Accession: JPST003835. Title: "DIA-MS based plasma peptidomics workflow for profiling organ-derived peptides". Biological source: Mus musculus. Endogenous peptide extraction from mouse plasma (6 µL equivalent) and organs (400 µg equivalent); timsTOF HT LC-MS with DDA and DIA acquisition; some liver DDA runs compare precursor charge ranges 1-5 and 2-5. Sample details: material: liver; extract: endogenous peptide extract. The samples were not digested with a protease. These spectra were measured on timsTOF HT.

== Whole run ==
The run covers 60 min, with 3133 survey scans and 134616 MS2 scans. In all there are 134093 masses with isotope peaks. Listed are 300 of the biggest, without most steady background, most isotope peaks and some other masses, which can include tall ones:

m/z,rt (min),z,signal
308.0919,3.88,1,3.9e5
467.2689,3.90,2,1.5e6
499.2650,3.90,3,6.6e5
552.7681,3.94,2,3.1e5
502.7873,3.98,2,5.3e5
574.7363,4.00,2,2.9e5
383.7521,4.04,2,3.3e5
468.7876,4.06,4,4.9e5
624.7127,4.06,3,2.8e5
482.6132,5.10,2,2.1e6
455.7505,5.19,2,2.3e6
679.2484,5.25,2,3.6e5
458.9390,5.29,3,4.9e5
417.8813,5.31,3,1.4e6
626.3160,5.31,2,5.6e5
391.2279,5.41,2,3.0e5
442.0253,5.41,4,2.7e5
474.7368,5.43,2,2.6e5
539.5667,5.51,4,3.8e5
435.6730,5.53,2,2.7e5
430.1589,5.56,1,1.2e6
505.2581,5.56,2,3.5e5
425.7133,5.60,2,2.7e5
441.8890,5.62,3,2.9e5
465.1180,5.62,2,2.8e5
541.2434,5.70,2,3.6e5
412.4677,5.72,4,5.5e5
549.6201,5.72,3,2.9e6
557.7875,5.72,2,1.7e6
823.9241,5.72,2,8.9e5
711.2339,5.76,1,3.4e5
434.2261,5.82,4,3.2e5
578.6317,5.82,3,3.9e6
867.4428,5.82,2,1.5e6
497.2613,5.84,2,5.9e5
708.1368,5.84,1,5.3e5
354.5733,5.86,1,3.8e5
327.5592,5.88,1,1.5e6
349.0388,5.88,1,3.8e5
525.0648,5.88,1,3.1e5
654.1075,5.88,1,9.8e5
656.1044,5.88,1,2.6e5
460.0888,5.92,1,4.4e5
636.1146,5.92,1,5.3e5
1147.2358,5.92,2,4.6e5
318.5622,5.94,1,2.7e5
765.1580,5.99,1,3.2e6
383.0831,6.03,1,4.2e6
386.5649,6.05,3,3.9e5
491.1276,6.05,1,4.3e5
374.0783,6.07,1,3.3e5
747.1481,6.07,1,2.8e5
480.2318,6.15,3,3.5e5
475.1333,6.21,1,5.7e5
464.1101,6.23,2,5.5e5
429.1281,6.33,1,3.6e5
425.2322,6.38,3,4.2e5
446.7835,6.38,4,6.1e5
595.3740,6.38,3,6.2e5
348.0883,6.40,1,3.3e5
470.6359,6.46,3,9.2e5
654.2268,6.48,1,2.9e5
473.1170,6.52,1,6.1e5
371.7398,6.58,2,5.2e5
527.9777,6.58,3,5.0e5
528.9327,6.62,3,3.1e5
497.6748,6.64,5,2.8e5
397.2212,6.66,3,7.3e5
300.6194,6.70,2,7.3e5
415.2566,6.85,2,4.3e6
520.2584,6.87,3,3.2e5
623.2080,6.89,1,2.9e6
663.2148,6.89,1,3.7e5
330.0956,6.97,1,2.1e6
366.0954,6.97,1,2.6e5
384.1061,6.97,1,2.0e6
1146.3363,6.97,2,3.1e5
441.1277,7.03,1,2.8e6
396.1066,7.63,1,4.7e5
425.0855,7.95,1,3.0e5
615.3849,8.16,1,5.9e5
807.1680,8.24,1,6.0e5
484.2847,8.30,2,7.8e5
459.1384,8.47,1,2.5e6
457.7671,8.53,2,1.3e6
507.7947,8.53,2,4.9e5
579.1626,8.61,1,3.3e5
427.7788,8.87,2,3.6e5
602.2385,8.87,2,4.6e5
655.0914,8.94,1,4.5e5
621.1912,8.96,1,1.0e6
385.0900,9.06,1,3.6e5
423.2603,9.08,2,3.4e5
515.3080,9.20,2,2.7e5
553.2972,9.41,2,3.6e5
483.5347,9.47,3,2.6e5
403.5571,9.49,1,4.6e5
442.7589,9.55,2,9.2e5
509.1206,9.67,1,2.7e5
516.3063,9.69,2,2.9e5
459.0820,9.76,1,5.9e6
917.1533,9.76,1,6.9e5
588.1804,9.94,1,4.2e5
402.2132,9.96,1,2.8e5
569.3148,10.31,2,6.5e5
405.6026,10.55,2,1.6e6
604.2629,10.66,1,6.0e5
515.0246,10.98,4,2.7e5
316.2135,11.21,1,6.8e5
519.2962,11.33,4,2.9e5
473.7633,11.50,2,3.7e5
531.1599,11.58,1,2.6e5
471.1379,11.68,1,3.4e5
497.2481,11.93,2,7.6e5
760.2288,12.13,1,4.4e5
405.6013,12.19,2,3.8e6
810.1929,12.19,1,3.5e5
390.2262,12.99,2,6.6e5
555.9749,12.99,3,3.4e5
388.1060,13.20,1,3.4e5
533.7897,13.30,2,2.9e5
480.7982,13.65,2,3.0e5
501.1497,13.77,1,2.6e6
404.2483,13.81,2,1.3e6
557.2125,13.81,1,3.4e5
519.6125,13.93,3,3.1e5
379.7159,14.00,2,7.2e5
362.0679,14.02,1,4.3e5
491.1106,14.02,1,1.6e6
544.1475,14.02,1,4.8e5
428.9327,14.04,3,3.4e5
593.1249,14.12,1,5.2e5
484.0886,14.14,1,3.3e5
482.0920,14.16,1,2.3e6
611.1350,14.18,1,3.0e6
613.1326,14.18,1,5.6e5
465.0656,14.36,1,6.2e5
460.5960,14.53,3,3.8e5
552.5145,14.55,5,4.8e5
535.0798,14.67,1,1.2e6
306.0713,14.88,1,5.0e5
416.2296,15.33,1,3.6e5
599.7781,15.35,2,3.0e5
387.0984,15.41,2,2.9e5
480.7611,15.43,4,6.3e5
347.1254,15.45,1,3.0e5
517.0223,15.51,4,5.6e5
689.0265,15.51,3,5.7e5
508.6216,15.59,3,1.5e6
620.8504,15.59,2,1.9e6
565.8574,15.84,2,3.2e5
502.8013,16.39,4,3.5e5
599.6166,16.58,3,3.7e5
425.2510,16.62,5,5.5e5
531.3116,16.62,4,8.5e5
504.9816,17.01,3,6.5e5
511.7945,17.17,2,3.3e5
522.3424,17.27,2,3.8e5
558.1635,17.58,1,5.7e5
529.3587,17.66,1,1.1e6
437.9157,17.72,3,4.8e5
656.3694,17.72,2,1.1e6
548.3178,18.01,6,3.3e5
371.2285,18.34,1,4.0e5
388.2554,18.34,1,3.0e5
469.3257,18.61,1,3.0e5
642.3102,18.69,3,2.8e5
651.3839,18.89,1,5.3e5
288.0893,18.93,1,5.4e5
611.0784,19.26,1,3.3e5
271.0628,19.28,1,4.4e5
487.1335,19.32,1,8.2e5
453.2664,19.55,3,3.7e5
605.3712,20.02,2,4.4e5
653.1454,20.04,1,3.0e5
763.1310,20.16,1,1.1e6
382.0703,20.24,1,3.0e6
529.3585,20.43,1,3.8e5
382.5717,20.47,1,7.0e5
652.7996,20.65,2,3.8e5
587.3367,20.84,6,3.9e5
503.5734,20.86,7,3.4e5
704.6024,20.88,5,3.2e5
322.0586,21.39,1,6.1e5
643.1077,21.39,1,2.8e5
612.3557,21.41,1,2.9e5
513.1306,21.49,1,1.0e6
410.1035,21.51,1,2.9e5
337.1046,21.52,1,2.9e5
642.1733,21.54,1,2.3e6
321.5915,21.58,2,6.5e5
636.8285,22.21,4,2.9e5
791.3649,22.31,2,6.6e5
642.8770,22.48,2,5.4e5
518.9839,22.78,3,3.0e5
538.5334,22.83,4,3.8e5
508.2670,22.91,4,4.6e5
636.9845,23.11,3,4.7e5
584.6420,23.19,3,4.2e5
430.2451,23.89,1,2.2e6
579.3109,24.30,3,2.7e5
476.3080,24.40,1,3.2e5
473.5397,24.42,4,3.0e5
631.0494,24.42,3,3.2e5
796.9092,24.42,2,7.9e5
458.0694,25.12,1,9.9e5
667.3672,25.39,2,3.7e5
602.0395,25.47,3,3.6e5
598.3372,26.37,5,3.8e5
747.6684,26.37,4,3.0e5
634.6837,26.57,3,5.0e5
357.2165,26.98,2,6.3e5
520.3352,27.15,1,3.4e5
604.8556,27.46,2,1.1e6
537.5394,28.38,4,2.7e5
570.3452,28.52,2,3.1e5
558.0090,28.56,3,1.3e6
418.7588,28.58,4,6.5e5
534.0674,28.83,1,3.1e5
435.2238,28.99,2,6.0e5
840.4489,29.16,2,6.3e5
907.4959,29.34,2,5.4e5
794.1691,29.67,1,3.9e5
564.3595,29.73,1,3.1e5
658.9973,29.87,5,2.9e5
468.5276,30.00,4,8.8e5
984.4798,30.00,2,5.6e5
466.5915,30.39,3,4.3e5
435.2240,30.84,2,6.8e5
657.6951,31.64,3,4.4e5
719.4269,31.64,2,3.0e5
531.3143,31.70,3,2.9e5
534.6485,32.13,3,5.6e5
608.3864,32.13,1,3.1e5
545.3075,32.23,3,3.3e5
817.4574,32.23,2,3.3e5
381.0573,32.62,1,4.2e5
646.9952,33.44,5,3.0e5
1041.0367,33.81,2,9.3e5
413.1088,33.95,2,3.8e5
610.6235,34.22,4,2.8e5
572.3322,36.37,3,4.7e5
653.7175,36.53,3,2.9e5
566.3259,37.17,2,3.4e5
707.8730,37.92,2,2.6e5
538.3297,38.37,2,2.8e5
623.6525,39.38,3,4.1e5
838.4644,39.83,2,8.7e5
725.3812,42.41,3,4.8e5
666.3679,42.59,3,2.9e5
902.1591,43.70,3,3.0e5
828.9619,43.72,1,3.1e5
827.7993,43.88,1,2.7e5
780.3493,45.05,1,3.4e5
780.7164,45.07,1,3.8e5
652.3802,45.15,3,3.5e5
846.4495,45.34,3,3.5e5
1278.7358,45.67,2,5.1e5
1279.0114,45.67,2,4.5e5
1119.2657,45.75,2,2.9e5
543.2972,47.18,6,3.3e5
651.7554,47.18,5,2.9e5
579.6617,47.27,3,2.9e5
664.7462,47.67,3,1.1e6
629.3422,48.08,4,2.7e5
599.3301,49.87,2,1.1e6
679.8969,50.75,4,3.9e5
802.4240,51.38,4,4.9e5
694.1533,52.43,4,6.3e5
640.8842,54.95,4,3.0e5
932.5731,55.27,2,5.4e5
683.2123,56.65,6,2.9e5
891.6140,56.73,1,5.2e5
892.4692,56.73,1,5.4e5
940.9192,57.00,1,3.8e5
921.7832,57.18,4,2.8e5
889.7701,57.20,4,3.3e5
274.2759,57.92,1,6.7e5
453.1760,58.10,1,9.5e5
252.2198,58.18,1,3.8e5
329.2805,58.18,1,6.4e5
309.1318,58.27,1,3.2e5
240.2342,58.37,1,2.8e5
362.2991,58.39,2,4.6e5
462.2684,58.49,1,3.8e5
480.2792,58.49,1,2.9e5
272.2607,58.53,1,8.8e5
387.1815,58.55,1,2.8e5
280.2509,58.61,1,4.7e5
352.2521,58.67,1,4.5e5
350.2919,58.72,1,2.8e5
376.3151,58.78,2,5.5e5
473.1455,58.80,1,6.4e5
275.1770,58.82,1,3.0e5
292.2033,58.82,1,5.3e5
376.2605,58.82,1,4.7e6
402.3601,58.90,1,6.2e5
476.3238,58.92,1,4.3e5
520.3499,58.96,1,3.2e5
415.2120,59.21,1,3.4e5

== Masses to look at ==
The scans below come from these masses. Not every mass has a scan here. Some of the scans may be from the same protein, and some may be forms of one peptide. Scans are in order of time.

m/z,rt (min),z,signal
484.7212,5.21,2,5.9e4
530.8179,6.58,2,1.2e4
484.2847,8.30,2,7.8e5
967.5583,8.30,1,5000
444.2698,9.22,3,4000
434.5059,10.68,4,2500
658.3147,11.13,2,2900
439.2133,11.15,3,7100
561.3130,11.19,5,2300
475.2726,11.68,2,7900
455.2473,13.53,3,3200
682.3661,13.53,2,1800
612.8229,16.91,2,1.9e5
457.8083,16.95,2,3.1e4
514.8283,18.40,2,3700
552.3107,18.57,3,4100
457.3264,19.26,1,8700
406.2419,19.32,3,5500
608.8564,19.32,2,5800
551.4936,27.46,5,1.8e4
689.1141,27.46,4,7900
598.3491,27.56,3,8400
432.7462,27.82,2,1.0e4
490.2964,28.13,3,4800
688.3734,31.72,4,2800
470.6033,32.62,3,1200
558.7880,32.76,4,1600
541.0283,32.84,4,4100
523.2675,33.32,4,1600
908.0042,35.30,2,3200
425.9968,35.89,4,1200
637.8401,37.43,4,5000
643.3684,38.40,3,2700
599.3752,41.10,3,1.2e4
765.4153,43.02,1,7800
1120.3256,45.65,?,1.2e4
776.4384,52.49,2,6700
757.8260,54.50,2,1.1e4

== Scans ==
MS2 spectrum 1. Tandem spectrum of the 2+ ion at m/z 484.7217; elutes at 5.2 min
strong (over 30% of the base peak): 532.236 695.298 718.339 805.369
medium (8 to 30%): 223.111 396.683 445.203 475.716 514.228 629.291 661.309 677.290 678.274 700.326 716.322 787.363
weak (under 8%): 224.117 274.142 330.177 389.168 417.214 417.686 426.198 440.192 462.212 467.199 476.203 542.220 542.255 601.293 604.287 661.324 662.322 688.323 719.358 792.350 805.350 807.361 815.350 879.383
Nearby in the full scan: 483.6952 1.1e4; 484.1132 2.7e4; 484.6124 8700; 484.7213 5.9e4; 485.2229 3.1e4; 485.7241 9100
Fragment assignments: 274.142 = y3 +PSA, 389.168 = y4 +D, 476.203 = y5 +S, 604.287 = y6 +K, 661.309 = y7 +G, 718.339 = y8 +G, 805.369 = y9 +S, 695.298 = b7, 792.350 = b8 +P, 396.683 = b8++, 879.383 = b9 +S, 440.192 = b9++, 700.326 = y8-H2O, 787.363 = y9-H2O, 677.290 = b7-H2O, 678.274 = b7-NH3, 223.111 = a2, 475.716 = p-H2O++, 330.177 = internal SGGK
What it could be:
* YSGGKSDPSA - 0.99
Source protein: Glutamate--cysteine ligase catalytic subunit (Gclc, P97494)

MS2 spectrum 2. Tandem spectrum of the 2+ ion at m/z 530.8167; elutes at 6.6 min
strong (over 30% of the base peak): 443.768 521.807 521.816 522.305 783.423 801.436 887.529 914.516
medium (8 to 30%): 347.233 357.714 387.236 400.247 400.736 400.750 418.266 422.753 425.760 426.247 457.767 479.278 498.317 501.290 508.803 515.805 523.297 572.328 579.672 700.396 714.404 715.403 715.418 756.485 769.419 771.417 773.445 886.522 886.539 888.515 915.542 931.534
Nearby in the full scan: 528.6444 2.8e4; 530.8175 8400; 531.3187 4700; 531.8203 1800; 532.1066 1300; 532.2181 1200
Fragment assignments: 347.233 = y3 +SLK, 418.266 = y4 +A, 572.328 = b4, 714.404 = b6 +AA, 801.436 = b7 +S, 914.516 = b8 +L, 457.767 = b8++, 756.485 = y7-NH3, 783.423 = b7-H2O, 773.445 = a7, 886.522 = a8, 521.807 = p-H2O++, 522.305 = p-NH3++
What it could be:
* TWRKAASLK - 0.99
Source protein: Large ribosomal subunit protein uL4 (Rpl4, Q9D8E6)

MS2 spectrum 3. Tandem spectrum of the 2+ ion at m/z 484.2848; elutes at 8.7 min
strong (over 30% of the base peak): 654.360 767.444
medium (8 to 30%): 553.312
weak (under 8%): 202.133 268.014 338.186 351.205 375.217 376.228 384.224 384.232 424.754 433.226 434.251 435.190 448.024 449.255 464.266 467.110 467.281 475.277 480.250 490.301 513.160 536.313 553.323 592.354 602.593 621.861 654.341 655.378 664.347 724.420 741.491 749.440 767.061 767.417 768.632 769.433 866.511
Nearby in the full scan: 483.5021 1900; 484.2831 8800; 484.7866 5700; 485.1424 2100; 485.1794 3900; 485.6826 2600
Fragment assignments: 338.186 = y2 +YR, 553.312 = y4 +SK, 654.360 = y5 +T, 767.444 = y6 +L, 384.224 = y6++, 866.511 = y7 +V, 449.255 = y3-NH3, 749.440 = y6-H2O, 375.217 = y6-H2O++, 424.754 = y7-H2O++, 475.277 = p-H2O++, 480.250 = internal TSKY
What it could be:
* TVLTSKYR - 0.99
Source protein: Hemoglobin subunit alpha (Hba, P01942) (or a close relative)

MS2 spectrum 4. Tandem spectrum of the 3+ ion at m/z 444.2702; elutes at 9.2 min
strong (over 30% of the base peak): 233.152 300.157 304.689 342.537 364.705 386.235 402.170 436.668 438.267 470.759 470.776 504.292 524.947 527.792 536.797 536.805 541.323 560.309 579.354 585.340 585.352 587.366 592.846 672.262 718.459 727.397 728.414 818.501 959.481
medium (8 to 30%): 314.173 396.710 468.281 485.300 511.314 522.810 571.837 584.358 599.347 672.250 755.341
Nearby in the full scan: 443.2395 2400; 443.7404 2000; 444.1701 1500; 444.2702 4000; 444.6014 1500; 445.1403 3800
Fragment assignments: 818.501 = y7, 592.846 = b10++, 470.759 = b8-H2O++, 527.792 = b9-NH3++, 438.267 = p-H2O+++
What it could be:
* RKPMTTKDLLK - 0.55
* ARRTLTGTAALTV - 0.05
More than one peptide fits the precursor and some of the fragments.
Source protein: General transcription factor IIF subunit 1 (Gtf2f1, Q3THK3), if the peptide is right

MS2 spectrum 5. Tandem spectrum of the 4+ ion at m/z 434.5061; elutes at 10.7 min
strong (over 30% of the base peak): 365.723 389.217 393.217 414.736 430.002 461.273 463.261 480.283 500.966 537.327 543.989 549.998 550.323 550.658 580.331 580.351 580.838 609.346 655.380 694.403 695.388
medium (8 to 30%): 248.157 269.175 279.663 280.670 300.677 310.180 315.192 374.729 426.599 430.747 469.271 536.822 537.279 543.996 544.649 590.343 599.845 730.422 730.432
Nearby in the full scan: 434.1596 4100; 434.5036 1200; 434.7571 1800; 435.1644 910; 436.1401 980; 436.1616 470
Fragment assignments: 590.343 = y4, 480.283 = y7++ +NVR, 536.822 = y8++ +L, 580.331 = y9++ +S, 500.966 = y12+++ +RKG, 549.998 = y13+++ +F, 599.845 = y10-H2O++, 279.663 = b5-H2O++, 430.002 = p-H2O++++
What it could be:
* SFRKGSLNVRTWKR - 0.90
Source protein: tRNA methyltransferase 10 homolog C (Trmt10c, Q3UFY8)

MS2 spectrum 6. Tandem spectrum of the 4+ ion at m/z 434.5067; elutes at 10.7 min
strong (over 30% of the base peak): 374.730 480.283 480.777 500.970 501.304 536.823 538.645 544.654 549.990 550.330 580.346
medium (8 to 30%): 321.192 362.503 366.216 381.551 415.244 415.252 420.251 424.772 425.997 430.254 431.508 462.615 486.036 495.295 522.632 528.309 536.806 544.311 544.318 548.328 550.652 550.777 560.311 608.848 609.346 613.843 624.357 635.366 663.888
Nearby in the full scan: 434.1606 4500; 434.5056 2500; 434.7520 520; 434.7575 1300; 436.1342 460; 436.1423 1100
Same precursor as scan 5 and at about the same time. The peaks in common include that scan's y7++, y8++, y12+++ and y13+++.
Fragment assignments: 480.283 = y7++, 536.823 = y8++ +L, 580.346 = y9++ +S, 608.848 = y10++ +G, 500.970 = y12+++ +RK, 549.990 = y13+++ +F, 528.309 = y8-NH3++, 663.888 = y11-H2O++, 430.254 = p-NH3++++, 501.304 = y12+++ 13C, 550.330 = y13+++ 13C, 609.346 = y10++ 13C
What it could be:
* SFRKGSLNVRTWKR - 0.90
Source protein: tRNA methyltransferase 10 homolog C (Trmt10c, Q3UFY8)

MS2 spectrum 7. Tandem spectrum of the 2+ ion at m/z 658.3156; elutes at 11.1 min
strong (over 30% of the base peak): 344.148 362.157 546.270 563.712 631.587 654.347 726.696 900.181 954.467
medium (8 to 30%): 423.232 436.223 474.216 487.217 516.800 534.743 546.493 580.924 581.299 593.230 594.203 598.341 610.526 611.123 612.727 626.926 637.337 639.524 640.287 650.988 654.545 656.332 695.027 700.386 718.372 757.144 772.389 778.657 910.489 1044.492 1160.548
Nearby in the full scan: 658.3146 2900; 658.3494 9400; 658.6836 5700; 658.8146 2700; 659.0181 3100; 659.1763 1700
Fragment assignments: 423.232 = y4, 954.467 = y9, 546.270 = y10++ +H, 362.157 = b3 +SHH, 1160.548 = b11, 344.148 = b3-H2O
What it could be:
* SHHPADFTPAVH - 0.90
Source protein: Hemoglobin subunit alpha (Hba, P01942) (or a close relative)

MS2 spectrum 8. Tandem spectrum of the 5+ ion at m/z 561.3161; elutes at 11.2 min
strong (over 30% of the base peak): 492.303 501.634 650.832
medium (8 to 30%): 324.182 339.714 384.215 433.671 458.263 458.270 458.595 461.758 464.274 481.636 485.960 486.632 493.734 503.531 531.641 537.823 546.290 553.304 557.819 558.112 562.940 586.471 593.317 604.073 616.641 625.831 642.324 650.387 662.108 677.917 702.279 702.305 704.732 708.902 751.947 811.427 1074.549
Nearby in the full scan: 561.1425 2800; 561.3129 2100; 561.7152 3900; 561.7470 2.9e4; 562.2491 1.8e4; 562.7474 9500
Fragment assignments: 1074.549 = y9, 650.832 = y11++ +PE, 546.290 = b5, 324.182 = b6++ +T, 461.758 = b8++ +FK, 751.947 = b13++, 501.634 = b13+++, 642.324 = y11-NH3++
What it could be:
* SRSSKTFKPKKNIPEGSHQYELLK - 0.60
Source protein: MOB kinase activator 1A (Mob1a, Q921Y0) (or a close relative), if the peptide is right

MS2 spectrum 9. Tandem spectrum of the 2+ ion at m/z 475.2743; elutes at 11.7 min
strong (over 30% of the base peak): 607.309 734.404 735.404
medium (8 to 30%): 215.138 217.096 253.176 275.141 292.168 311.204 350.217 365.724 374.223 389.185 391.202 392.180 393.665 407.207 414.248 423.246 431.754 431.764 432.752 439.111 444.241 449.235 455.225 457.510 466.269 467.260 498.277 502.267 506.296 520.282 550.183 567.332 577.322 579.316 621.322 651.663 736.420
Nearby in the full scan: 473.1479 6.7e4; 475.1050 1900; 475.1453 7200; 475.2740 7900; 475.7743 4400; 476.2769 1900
Fragment assignments: 215.138 = y2 +PV, 506.296 = y4 +YK, 621.322 = y5 +D, 734.404 = y6 +L, 431.754 = y7++ +K, 444.241 = b4, 607.309 = b5 +Y, 735.404 = b6 +K, 423.246 = y7-NH3++, 311.204 = b3-H2O, 579.316 = a5, 466.269 = p-H2O++, 392.180 = internal LDY
What it could be:
* SKLDYKPV - 0.99
Source protein: 26S proteasome regulatory subunit 10B (Psmc6, P62334)

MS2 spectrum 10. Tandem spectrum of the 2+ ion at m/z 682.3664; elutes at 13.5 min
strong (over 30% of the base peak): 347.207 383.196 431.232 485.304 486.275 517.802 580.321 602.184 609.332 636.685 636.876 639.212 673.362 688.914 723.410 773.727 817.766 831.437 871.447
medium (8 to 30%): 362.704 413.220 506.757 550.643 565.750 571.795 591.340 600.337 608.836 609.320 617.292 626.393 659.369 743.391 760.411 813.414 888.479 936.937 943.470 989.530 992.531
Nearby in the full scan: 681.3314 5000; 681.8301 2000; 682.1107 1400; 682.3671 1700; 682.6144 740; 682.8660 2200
Fragment assignments: 760.411 = y6, 888.479 = y7 +Q, 989.530 = y8 +T, 580.321 = y10++ +GL, 831.437 = b8, 608.836 = b11++ +EKK, 743.391 = y6-NH3, 871.447 = y7-NH3, 673.362 = p-H2O++
What it could be:
* FGGLTQQVEKKE - 0.99
Source protein: Cysteine and glycine-rich protein 3 (Csrp3, P50462)

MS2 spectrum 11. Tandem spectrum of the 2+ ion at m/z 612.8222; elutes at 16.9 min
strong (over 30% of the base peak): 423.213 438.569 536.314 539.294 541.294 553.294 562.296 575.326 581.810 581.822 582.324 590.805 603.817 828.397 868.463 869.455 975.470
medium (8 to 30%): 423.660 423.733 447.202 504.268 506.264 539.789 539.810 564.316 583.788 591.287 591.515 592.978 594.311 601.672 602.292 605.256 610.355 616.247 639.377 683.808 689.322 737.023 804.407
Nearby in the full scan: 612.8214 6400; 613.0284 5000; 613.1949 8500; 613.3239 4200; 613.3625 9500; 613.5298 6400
Fragment assignments: 536.314 = y4, 868.463 = y8, 541.294 = y10++ +GR, 602.292 = b6, 689.322 = b7 +S, 423.213 = b8++ +R, 553.294 = b10++ +FL, 504.268 = y9-NH3++, 828.397 = b8-NH3, 975.470 = b9-NH3, 603.817 = p-H2O++
What it could be:
* [Acetyl]-TGRGTSSRFLT - 0.99
Source protein: Large ribosomal subunit protein mL43 (Mrpl43, Q99N89)

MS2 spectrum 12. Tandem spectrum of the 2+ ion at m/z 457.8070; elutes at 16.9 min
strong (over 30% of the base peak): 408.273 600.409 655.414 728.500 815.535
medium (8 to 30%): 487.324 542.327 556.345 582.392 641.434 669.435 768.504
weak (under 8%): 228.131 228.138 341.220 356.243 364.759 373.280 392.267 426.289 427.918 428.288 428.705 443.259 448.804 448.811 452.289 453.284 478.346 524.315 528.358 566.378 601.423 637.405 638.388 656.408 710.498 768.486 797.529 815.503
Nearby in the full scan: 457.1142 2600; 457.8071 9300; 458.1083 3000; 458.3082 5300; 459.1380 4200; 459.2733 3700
Fragment assignments: 373.280 = y3 +ILK, 487.324 = y4 +N, 600.409 = y5 +L, 728.500 = y6 +K, 364.759 = y6++, 815.535 = y7 +S, 408.273 = y7++, 428.288 = b4, 542.327 = b5 +N, 655.414 = b6 +I, 768.504 = b7 +L, 356.243 = y6-NH3++, 797.529 = y7-H2O, 524.315 = b5-H2O, 637.405 = b6-H2O, 638.388 = b6-NH3, 448.804 = p-H2O++, 341.220 = internal LNI, 443.259 = internal SKLN
What it could be:
* VSKLNILK - 0.99
Source protein: Large ribosomal subunit protein uL4 (Rpl4, Q9D8E6)

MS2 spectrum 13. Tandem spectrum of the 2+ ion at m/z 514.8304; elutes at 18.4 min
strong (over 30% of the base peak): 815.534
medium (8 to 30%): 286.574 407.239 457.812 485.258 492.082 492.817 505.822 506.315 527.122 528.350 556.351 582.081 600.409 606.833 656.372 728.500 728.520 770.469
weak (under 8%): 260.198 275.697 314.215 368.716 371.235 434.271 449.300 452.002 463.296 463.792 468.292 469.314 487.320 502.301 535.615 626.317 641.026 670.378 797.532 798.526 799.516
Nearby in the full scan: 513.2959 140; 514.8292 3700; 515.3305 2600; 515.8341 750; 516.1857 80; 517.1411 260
Relative to scan 12, this peptide measures about 114.05 Da heavier. Shared peaks include scan 12's y4, y5, y6 and y7. Shifted by that mass: scan 12's b5 to 656.372 (b6 here).
Fragment assignments: 260.198 = y2 +LK, 487.320 = y4 +NI, 600.409 = y5 +L, 728.500 = y6 +K, 815.534 = y7 +S, 457.812 = y8++ +V, 656.372 = b6, 469.314 = y4-H2O, 797.532 = y7-H2O, 449.300 = y8-NH3++, 505.822 = p-H2O++, 506.315 = p-NH3++
What it could be:
* NVSKLNILK - 0.99
Source protein: Large ribosomal subunit protein uL4 (Rpl4, Q9D8E6)

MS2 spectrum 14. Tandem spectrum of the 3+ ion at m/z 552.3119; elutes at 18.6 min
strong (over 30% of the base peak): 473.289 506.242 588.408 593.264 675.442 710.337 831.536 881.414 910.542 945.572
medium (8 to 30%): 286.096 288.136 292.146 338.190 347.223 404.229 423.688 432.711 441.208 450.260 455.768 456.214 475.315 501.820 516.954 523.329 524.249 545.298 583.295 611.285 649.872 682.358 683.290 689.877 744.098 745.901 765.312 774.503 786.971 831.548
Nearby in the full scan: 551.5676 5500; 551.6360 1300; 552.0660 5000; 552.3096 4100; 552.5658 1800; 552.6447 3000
Fragment assignments: 347.223 = y3 +SLK, 475.315 = y4 +K, 588.408 = y5 +I, 675.442 = y6 +S, 774.503 = y7 +V, 831.536 = y8 +G, 945.572 = y9 +N, 473.289 = y9++, 524.249 = b5, 611.285 = b6 +S, 710.337 = b7 +V, 881.414 = b9 +NG, 441.208 = b9++, 506.242 = b5-H2O, 593.264 = b6-H2O, 745.901 = b15-H2O++
What it could be:
* HAVDTSVNGVSIKSLK - 0.99
Source protein: Inter-alpha-trypsin inhibitor heavy chain H1 (Itih1, Q61702)

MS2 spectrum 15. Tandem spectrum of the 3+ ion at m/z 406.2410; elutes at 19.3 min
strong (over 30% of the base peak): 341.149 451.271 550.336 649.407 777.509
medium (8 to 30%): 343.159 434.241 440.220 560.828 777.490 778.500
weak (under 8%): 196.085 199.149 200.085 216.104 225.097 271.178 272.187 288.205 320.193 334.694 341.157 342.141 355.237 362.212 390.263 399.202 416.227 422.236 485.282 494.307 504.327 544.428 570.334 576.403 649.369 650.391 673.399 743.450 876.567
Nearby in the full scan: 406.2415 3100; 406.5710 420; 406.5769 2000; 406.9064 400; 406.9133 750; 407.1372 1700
Fragment assignments: 288.205 = y2 +LR, 451.271 = y3 +Y, 550.336 = y4 +V, 649.407 = y5 +V, 777.490 = y6 +K, 876.567 = y7 +V, 341.149 = b3 +PNE, 440.220 = b4 +V, 271.178 = y2-NH3, 434.241 = y3-NH3, 494.307 = y8-H2O++, 649.369 = b6-H2O, 362.212 = internal VVY
What it could be:
* PNEVKVVYLR - 0.99
Source protein: Large ribosomal subunit protein uL11 (Rpl12, P35979)

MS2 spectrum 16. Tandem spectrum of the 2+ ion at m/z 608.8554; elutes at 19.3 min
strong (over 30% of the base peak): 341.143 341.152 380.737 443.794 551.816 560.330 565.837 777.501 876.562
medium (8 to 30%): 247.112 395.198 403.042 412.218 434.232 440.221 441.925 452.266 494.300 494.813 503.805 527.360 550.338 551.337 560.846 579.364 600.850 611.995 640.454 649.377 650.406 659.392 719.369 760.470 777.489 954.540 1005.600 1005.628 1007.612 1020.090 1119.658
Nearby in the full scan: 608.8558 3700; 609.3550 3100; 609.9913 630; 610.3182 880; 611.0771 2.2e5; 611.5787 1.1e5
The same neutral mass as scan 15, in a different charge state and at about the same time. Shared peaks include scan 15's b3, b4, y4, y6 and y7.
Fragment assignments: 550.338 = y4, 777.501 = y6 +KV, 876.562 = y7 +V, 1005.600 = y8 +E, 1119.658 = y9 +N, 560.330 = y9++, 341.143 = b3 +PNE, 440.221 = b4 +V, 434.232 = y3-NH3, 760.470 = y6-NH3, 380.737 = y6-NH3++, 494.300 = y8-H2O++, 551.816 = y9-NH3++, 649.377 = b6-H2O, 412.218 = a4
What it could be:
* PNEVKVVYLR - 0.99
Source protein: Large ribosomal subunit protein uL11 (Rpl12, P35979)

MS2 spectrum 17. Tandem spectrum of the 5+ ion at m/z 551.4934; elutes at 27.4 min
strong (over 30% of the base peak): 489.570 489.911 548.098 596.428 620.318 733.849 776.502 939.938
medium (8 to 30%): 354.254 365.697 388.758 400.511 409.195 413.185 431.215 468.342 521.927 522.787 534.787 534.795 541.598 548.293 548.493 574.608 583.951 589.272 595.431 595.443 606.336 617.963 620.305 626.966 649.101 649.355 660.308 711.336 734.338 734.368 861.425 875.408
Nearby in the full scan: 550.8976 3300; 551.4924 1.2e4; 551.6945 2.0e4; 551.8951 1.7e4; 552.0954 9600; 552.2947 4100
Fragment assignments: 776.502 = y6, 388.758 = y6++, 620.318 = b6, 660.308 = b12++, 733.849 = b13++ +F, 489.570 = b13+++, 521.927 = b14+++ +P, 875.408 = b15++ +W, 583.951 = b15+++, 939.938 = b16++ +E, 626.966 = b16+++, 413.185 = internal PWE, 595.431 = internal PKKLK
What it could be:
* RTAAYGHFGRDSFPWEVPKKLKY - 0.90
Source protein: S-adenosylmethionine synthase isoform type-2 (Mat2a, Q3THS6)

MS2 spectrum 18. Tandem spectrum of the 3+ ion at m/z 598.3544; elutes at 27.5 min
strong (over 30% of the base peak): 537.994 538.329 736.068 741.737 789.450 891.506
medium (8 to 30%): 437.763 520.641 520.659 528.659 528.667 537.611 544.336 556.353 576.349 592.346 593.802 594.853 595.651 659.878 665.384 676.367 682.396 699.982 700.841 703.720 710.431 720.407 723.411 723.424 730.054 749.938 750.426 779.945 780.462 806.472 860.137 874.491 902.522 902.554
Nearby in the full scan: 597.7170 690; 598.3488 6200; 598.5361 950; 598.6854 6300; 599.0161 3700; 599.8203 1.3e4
Fragment assignments: 891.506 = y7, 594.853 = y10++ +AIL, 723.424 = y12++ +KE, 676.367 = b6, 789.450 = b7 +I, 902.522 = b8 +L, 749.938 = b13++, 806.472 = b14++ +I, 874.491 = y7-NH3, 592.346 = p-H2O+++, 710.431 = internal PSRQKI
What it could be:
* SFIKEAILPSRQKIY - 0.99
Source protein: Protein TEX261 (Tex261, Q62302)

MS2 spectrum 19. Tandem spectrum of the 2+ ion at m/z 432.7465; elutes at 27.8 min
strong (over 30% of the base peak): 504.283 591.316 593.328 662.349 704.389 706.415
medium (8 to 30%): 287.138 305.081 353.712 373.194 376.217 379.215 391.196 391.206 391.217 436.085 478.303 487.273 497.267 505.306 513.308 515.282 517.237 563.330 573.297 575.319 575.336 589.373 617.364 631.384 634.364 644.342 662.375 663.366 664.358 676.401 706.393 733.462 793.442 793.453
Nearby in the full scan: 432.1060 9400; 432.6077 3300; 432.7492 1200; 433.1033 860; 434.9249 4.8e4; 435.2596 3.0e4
Fragment assignments: 478.303 = y4, 593.328 = y5 +D, 706.415 = y6 +L, 353.712 = y6++, 793.442 = y7 +S, 515.282 = b5, 662.349 = b6 +F, 575.319 = y5-H2O, 497.267 = b5-H2O, 644.342 = b6-H2O, 379.215 = b7-H2O++, 391.196 = internal DKF, 504.283 = internal LDKF
What it could be:
* ASLDKFLA - 0.50
* ASLDKFIA - 0.50
These differ only by I and L, which have the same mass.
Source protein: Hemoglobin subunit alpha (Hba, P01942) (or a close relative)

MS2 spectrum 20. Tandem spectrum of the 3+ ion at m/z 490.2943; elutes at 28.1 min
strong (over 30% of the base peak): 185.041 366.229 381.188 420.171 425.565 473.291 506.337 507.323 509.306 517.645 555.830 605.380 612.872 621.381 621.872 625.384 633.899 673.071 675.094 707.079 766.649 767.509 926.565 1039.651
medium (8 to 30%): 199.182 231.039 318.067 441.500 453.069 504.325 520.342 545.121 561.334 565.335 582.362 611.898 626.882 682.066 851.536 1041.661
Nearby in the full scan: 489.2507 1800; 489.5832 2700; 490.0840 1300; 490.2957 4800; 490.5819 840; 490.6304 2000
Fragment assignments: 621.381 = y12++, 767.509 = b7, 605.380 = b11++, 633.899 = b12++ +G, 555.830 = y11-H2O++, 612.872 = y12-NH3++, 851.536 = b8-NH3, 625.384 = b12-NH3++
What it could be:
* NIILKKGTLDLGPS - 0.80
Source protein: Fucose mutarotase (Fuom, Q8R2K1), if the peptide is right

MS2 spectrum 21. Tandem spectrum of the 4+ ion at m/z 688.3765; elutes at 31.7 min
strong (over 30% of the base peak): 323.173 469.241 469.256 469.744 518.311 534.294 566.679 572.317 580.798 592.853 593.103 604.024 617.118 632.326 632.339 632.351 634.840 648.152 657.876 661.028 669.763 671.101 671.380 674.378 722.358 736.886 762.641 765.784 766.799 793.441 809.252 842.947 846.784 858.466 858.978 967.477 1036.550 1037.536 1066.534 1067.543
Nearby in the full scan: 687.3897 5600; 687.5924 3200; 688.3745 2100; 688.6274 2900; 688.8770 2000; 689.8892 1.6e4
Fragment assignments: 967.477 = y8, 1066.534 = y9 +V, 572.317 = y15+++, 469.241 = b8++, 1036.550 = b9 +V, 736.886 = b13++, 793.441 = b14++ +L, 1067.543 = y9 13C
What it could be:
* SKGHRIEEVPELPLVVEDKVEGYK - 0.90
Source protein: Large ribosomal subunit protein uL4 (Rpl4, Q9D8E6)

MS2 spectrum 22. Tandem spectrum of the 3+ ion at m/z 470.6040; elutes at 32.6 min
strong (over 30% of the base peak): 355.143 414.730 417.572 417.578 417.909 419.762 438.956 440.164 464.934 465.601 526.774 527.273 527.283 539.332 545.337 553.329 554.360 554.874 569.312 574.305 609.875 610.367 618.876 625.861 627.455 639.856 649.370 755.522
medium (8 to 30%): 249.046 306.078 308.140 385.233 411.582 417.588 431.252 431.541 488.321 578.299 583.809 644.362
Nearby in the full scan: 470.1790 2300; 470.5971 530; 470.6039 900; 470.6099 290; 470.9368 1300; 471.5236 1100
Fragment assignments: 755.522 = y6, 554.360 = y9++ +HSK, 618.876 = y10++ +E, 440.164 = b3 +[Acetyl]-MEH, 526.774 = b8++, 639.856 = b10++ +IL, 609.875 = y10-H2O++, 610.367 = y10-NH3++, 464.934 = p-NH3+++
What it could be:
* [Acetyl]-MEHSKQIRILL - 0.99
Source protein: Glycogen debranching enzyme (Agl, F8VPN4)

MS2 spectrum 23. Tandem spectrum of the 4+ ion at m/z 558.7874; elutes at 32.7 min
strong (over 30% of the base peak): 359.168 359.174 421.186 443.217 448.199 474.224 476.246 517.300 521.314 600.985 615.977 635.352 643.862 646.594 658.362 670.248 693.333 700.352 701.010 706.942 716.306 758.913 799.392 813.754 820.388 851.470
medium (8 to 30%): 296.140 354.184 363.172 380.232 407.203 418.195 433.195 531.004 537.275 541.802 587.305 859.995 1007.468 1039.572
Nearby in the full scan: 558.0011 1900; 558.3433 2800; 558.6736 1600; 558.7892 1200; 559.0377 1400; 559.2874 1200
Fragment assignments: 758.913 = y14++, 296.140 = b3 +ASH, 433.195 = b4 +H, 716.306 = b7 +PAD, 820.388 = b16++, 541.802 = y10-H2O++
What it could be:
* ASHHPADFTPAVHASLDKFLA - 0.30
* ASHHPADFTPAVHASLDKFIA - 0.30
These differ only by I and L, which have the same mass.
Source protein: Hemoglobin subunit alpha (Hba, P01942) (or a close relative), if the peptide is right

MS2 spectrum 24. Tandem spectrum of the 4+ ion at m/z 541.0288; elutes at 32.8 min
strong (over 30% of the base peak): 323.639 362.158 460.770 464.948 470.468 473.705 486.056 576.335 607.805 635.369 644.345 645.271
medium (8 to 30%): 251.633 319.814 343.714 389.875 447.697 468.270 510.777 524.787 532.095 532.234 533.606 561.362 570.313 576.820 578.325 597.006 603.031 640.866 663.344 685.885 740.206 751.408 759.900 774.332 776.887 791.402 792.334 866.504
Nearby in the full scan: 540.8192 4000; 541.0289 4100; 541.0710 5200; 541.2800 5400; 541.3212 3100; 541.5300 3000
Fragment assignments: 362.158 = b3 +SHH, 645.271 = b6 +PAD, 792.334 = b7 +F, 774.332 = b7-H2O
What it could be:
* SHHPADFTPAVHASLDKFLA - 0.30
* SHHPADFTPAVHASLDKFIA - 0.30
These differ only by I and L, which have the same mass.
Source protein: Hemoglobin subunit alpha (Hba, P01942) (or a close relative), if the peptide is right

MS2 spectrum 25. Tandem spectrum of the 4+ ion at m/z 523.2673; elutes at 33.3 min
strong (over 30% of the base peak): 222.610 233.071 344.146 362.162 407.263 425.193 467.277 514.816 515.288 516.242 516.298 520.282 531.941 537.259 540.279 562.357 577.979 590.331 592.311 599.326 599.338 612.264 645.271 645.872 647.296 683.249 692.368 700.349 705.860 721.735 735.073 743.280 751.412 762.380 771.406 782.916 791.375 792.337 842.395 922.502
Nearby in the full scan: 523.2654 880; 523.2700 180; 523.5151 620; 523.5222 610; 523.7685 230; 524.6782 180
Fragment assignments: 407.263 = y3 +KFL, 515.288 = y9++, 599.338 = y11++ +PA, 645.271 = b6, 792.337 = b7 +F, 842.395 = b16++, 590.331 = y11-H2O++, 344.146 = b3-H2O
What it could be:
* SHHPADFTPAVHASLDKFL - 0.45
* SHHPADFTPAVHASLDKFI - 0.45
These differ only by I and L, which have the same mass.
Source protein: Hemoglobin subunit alpha (Hba, P01942) (or a close relative)

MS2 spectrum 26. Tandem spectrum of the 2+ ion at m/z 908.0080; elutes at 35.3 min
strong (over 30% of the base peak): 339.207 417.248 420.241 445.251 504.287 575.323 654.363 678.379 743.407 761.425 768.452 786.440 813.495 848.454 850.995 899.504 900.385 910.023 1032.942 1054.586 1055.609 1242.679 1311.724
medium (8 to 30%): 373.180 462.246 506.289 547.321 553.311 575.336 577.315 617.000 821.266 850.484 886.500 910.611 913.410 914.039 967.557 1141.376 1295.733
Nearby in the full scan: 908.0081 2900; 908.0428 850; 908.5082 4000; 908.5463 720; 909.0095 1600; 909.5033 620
Fragment assignments: 553.311 = y4, 654.363 = y5 +T, 967.557 = y8 +TVL, 1054.586 = y9 +S, 1311.724 = y12 +ASV, 786.440 = y14++ +FL, 850.484 = y15++ +K, 504.287 = b4, 575.323 = b5 +A, 761.425 = b7 +SV, 848.454 = b8 +S, 373.180 = b3-H2O, 743.407 = b7-H2O, 899.504 = p-NH3++
What it could be:
* DKFLASVSTVLTSKYR - 0.50
* DKFIASVSTVLTSKYR - 0.50
These differ only by I and L, which have the same mass.
Source protein: Hemoglobin subunit alpha (Hba, P01942) (or a close relative)

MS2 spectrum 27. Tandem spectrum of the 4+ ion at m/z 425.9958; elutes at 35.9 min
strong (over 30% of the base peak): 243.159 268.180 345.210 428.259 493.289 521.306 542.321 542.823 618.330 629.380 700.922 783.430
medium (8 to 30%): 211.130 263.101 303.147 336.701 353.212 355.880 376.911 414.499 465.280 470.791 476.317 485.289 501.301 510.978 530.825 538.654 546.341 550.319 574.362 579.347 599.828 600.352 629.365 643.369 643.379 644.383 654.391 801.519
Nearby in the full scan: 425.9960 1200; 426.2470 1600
Fragment assignments: 303.147 = y2 +FH, 542.321 = y9++, 599.828 = y10++ +D, 618.330 = b5, 353.212 = b9+++, 643.369 = b11++ +VE, 485.289 = b4-H2O, 542.823 = y9++ 13C
What it could be:
* ARKFDVLRAVELFH - 0.90
Source protein: Tyrosine-protein phosphatase non-receptor type 9 (Ptpn9, O35239)

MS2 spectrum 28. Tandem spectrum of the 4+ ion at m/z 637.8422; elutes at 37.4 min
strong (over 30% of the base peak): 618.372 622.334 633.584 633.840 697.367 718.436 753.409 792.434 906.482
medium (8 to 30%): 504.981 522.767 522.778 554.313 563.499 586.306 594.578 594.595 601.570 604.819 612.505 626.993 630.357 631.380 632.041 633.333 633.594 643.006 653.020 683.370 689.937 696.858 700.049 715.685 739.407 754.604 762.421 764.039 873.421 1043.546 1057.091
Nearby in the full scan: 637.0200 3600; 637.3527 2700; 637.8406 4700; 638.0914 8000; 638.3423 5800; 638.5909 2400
Fragment assignments: 622.334 = y5, 792.434 = y7 +GL, 906.482 = y8 +N, 1043.546 = y9 +H, 696.858 = b13++, 753.409 = b14++ +L, 586.306 = b16+++ +HN, 643.006 = b18+++ +GL, 633.333 = p-H2O++++, 633.584 = p-NH3++++, 633.840 = p-NH3++++ 13C
What it could be:
* [Acetyl]-TGRGTSSRFLTSVLHNGLGRYVQ - 0.60
Source protein: Large ribosomal subunit protein mL43 (Mrpl43, Q99N89), if the peptide is right

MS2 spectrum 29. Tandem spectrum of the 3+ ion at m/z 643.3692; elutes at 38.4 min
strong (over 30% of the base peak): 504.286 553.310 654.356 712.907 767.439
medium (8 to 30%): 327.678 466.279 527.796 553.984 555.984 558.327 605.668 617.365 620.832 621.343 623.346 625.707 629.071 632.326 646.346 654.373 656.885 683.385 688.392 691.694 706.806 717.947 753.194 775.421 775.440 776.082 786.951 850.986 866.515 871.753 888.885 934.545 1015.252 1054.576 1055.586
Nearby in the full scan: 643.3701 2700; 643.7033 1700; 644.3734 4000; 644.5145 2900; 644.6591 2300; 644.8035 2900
Fragment assignments: 466.279 = y3 +KYR, 553.310 = y4 +S, 654.356 = y5 +T, 327.678 = y5++, 767.439 = y6 +L, 866.515 = y7 +V, 1054.576 = y9 +ST, 527.796 = y9++, 712.907 = y13++, 605.668 = y16+++ +DKF, 504.286 = b4, 617.365 = b5 +L, 688.392 = b6 +A, 775.440 = b7 +S, 786.951 = b15-H2O++
What it could be:
* LDKFLASVSTVLTSKYR - 0.50
* LDKFIASVSTVLTSKYR - 0.50
These differ only by I and L, which have the same mass.
Source protein: Hemoglobin subunit alpha (Hba, P01942) (or a close relative)

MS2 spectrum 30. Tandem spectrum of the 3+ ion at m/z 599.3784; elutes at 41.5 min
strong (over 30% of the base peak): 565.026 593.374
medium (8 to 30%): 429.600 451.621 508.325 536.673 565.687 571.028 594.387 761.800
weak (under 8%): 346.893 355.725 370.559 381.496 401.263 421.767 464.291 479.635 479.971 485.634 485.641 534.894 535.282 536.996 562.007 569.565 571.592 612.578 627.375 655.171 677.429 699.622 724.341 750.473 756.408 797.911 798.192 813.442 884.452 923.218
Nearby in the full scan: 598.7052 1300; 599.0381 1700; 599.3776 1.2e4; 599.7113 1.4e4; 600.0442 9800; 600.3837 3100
Fragment assignments: 593.374 = b5
What it could be:
* HLKTLLKKSKTKDQK - 0.25
Source protein: Nuclear receptor-interacting protein 1 (Nrip1, Q8CBD1), if the peptide is right

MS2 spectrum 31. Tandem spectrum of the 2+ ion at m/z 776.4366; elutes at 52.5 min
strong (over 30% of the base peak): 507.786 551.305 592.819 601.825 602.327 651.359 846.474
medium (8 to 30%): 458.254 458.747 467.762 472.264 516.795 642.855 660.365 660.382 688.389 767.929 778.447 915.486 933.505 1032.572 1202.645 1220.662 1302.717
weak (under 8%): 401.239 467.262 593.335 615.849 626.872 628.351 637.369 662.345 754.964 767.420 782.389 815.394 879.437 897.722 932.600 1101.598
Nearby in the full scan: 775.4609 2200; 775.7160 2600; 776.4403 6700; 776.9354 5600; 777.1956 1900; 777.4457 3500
Fragment assignments: 662.345 = b6, 846.474 = b8 +LA, 933.505 = b9 +S, 467.262 = b9++, 1032.572 = b10 +V, 516.795 = b10++, 1220.662 = b12 +ST, 660.365 = b13++ +V, 688.389 = y7-H2O, 915.486 = b9-H2O, 458.254 = b9-H2O++, 458.747 = b9-NH3++, 507.786 = b10-H2O++, 1101.598 = b11-H2O, 551.305 = b11-H2O++, 1202.645 = b12-H2O, 601.825 = b12-H2O++, 602.327 = b12-NH3++, 1302.717 = b13-NH3, 651.359 = b13-H2O++, 767.420 = p-H2O++, 767.929 = p-NH3++, 401.239 = internal STVL
What it could be:
* ASLDKFLASVSTVLT - 0.45
* ASLDKFIASVSTVLT - 0.45
These differ only by I and L, which have the same mass.
Source protein: Hemoglobin subunit alpha (Hba, P01942) (or a close relative)

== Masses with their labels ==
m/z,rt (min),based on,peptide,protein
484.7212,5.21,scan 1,YSGGKSDPSA,Gclc
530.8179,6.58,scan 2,TWRKAASLK,Rpl4
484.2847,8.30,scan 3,TVLTSKYR,Hba (or a close relative)
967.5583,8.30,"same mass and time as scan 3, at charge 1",TVLTSKYR,Hba (or a close relative)
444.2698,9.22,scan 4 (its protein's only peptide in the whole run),RKPMTTKDLLK (uncertain),"Gtf2f1, if the peptide is right (rests on one peptide)"
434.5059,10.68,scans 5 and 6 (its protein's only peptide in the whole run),SFRKGSLNVRTWKR,Trmt10c (rests on one peptide)
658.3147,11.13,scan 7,SHHPADFTPAVH,Hba (or a close relative)
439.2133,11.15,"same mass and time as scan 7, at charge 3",SHHPADFTPAVH,Hba (or a close relative)
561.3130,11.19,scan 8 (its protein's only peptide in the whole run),SRSSKTFKPKKNIPEGSHQYELLK (uncertain),"Mob1a (or a close relative), if the peptide is right (rests on one peptide)"
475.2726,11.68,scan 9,SKLDYKPV,Psmc6
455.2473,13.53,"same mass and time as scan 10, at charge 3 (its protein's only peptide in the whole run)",FGGLTQQVEKKE,Csrp3 (rests on one peptide)
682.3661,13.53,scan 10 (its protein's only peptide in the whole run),FGGLTQQVEKKE,Csrp3 (rests on one peptide)
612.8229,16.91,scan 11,[Acetyl]-TGRGTSSRFLT,Mrpl43
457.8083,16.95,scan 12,VSKLNILK,Rpl4
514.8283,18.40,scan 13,NVSKLNILK,Rpl4
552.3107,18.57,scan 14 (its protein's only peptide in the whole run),HAVDTSVNGVSIKSLK,Itih1 (rests on one peptide)
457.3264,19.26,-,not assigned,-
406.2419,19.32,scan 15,PNEVKVVYLR,Rpl12
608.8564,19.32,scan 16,PNEVKVVYLR,Rpl12
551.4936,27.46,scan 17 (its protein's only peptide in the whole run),RTAAYGHFGRDSFPWEVPKKLKY,Mat2a (rests on one peptide)
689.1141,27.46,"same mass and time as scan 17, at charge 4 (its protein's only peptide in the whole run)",RTAAYGHFGRDSFPWEVPKKLKY,Mat2a (rests on one peptide)
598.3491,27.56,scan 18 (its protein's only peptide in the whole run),SFIKEAILPSRQKIY,Tex261 (rests on one peptide)
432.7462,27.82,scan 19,ASLDKFLA (I or L uncertain),Hba (or a close relative)
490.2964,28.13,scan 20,NIILKKGTLDLGPS (uncertain),"Fuom, if the peptide is right"
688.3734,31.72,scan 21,SKGHRIEEVPELPLVVEDKVEGYK,Rpl4
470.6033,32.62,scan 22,[Acetyl]-MEHSKQIRILL,Agl
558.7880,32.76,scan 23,ASHHPADFTPAVHASLDKFLA (only a guess),"Hba (or a close relative), if the peptide is right"
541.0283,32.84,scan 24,SHHPADFTPAVHASLDKFLA (only a guess),"Hba (or a close relative), if the peptide is right"
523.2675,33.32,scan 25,SHHPADFTPAVHASLDKFL (I or L uncertain),Hba (or a close relative)
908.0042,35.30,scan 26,DKFLASVSTVLTSKYR (I or L uncertain),Hba (or a close relative)
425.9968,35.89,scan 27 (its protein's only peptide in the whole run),ARKFDVLRAVELFH,Ptpn9 (rests on one peptide)
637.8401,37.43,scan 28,[Acetyl]-TGRGTSSRFLTSVLHNGLGRYVQ (uncertain),"Mrpl43, if the peptide is right"
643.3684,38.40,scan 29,LDKFLASVSTVLTSKYR (I or L uncertain),Hba (or a close relative)
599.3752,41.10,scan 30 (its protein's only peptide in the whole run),HLKTLLKKSKTKDQK (only a guess),"Nrip1, if the peptide is right (rests on one peptide)"
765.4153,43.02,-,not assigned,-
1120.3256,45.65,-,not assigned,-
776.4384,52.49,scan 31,ASLDKFLASVSTVLT (I or L uncertain),Hba (or a close relative)
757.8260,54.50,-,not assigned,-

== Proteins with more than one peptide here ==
- Scans 2, 12, 13 and 21: 4 peptides of Large ribosomal subunit protein uL4 (Rpl4, Q9D8E6). These scans cover residues 139-162, 231-239 and 266-274 of its 419 residues.
- Scans 3, 7, 19, 25, 26, 29 and 31: 7 peptides of Hemoglobin subunit alpha (Hba, P01942). These scans cover residues 112-142 of its 142 residues. Scans 23 and 24 may belong here too.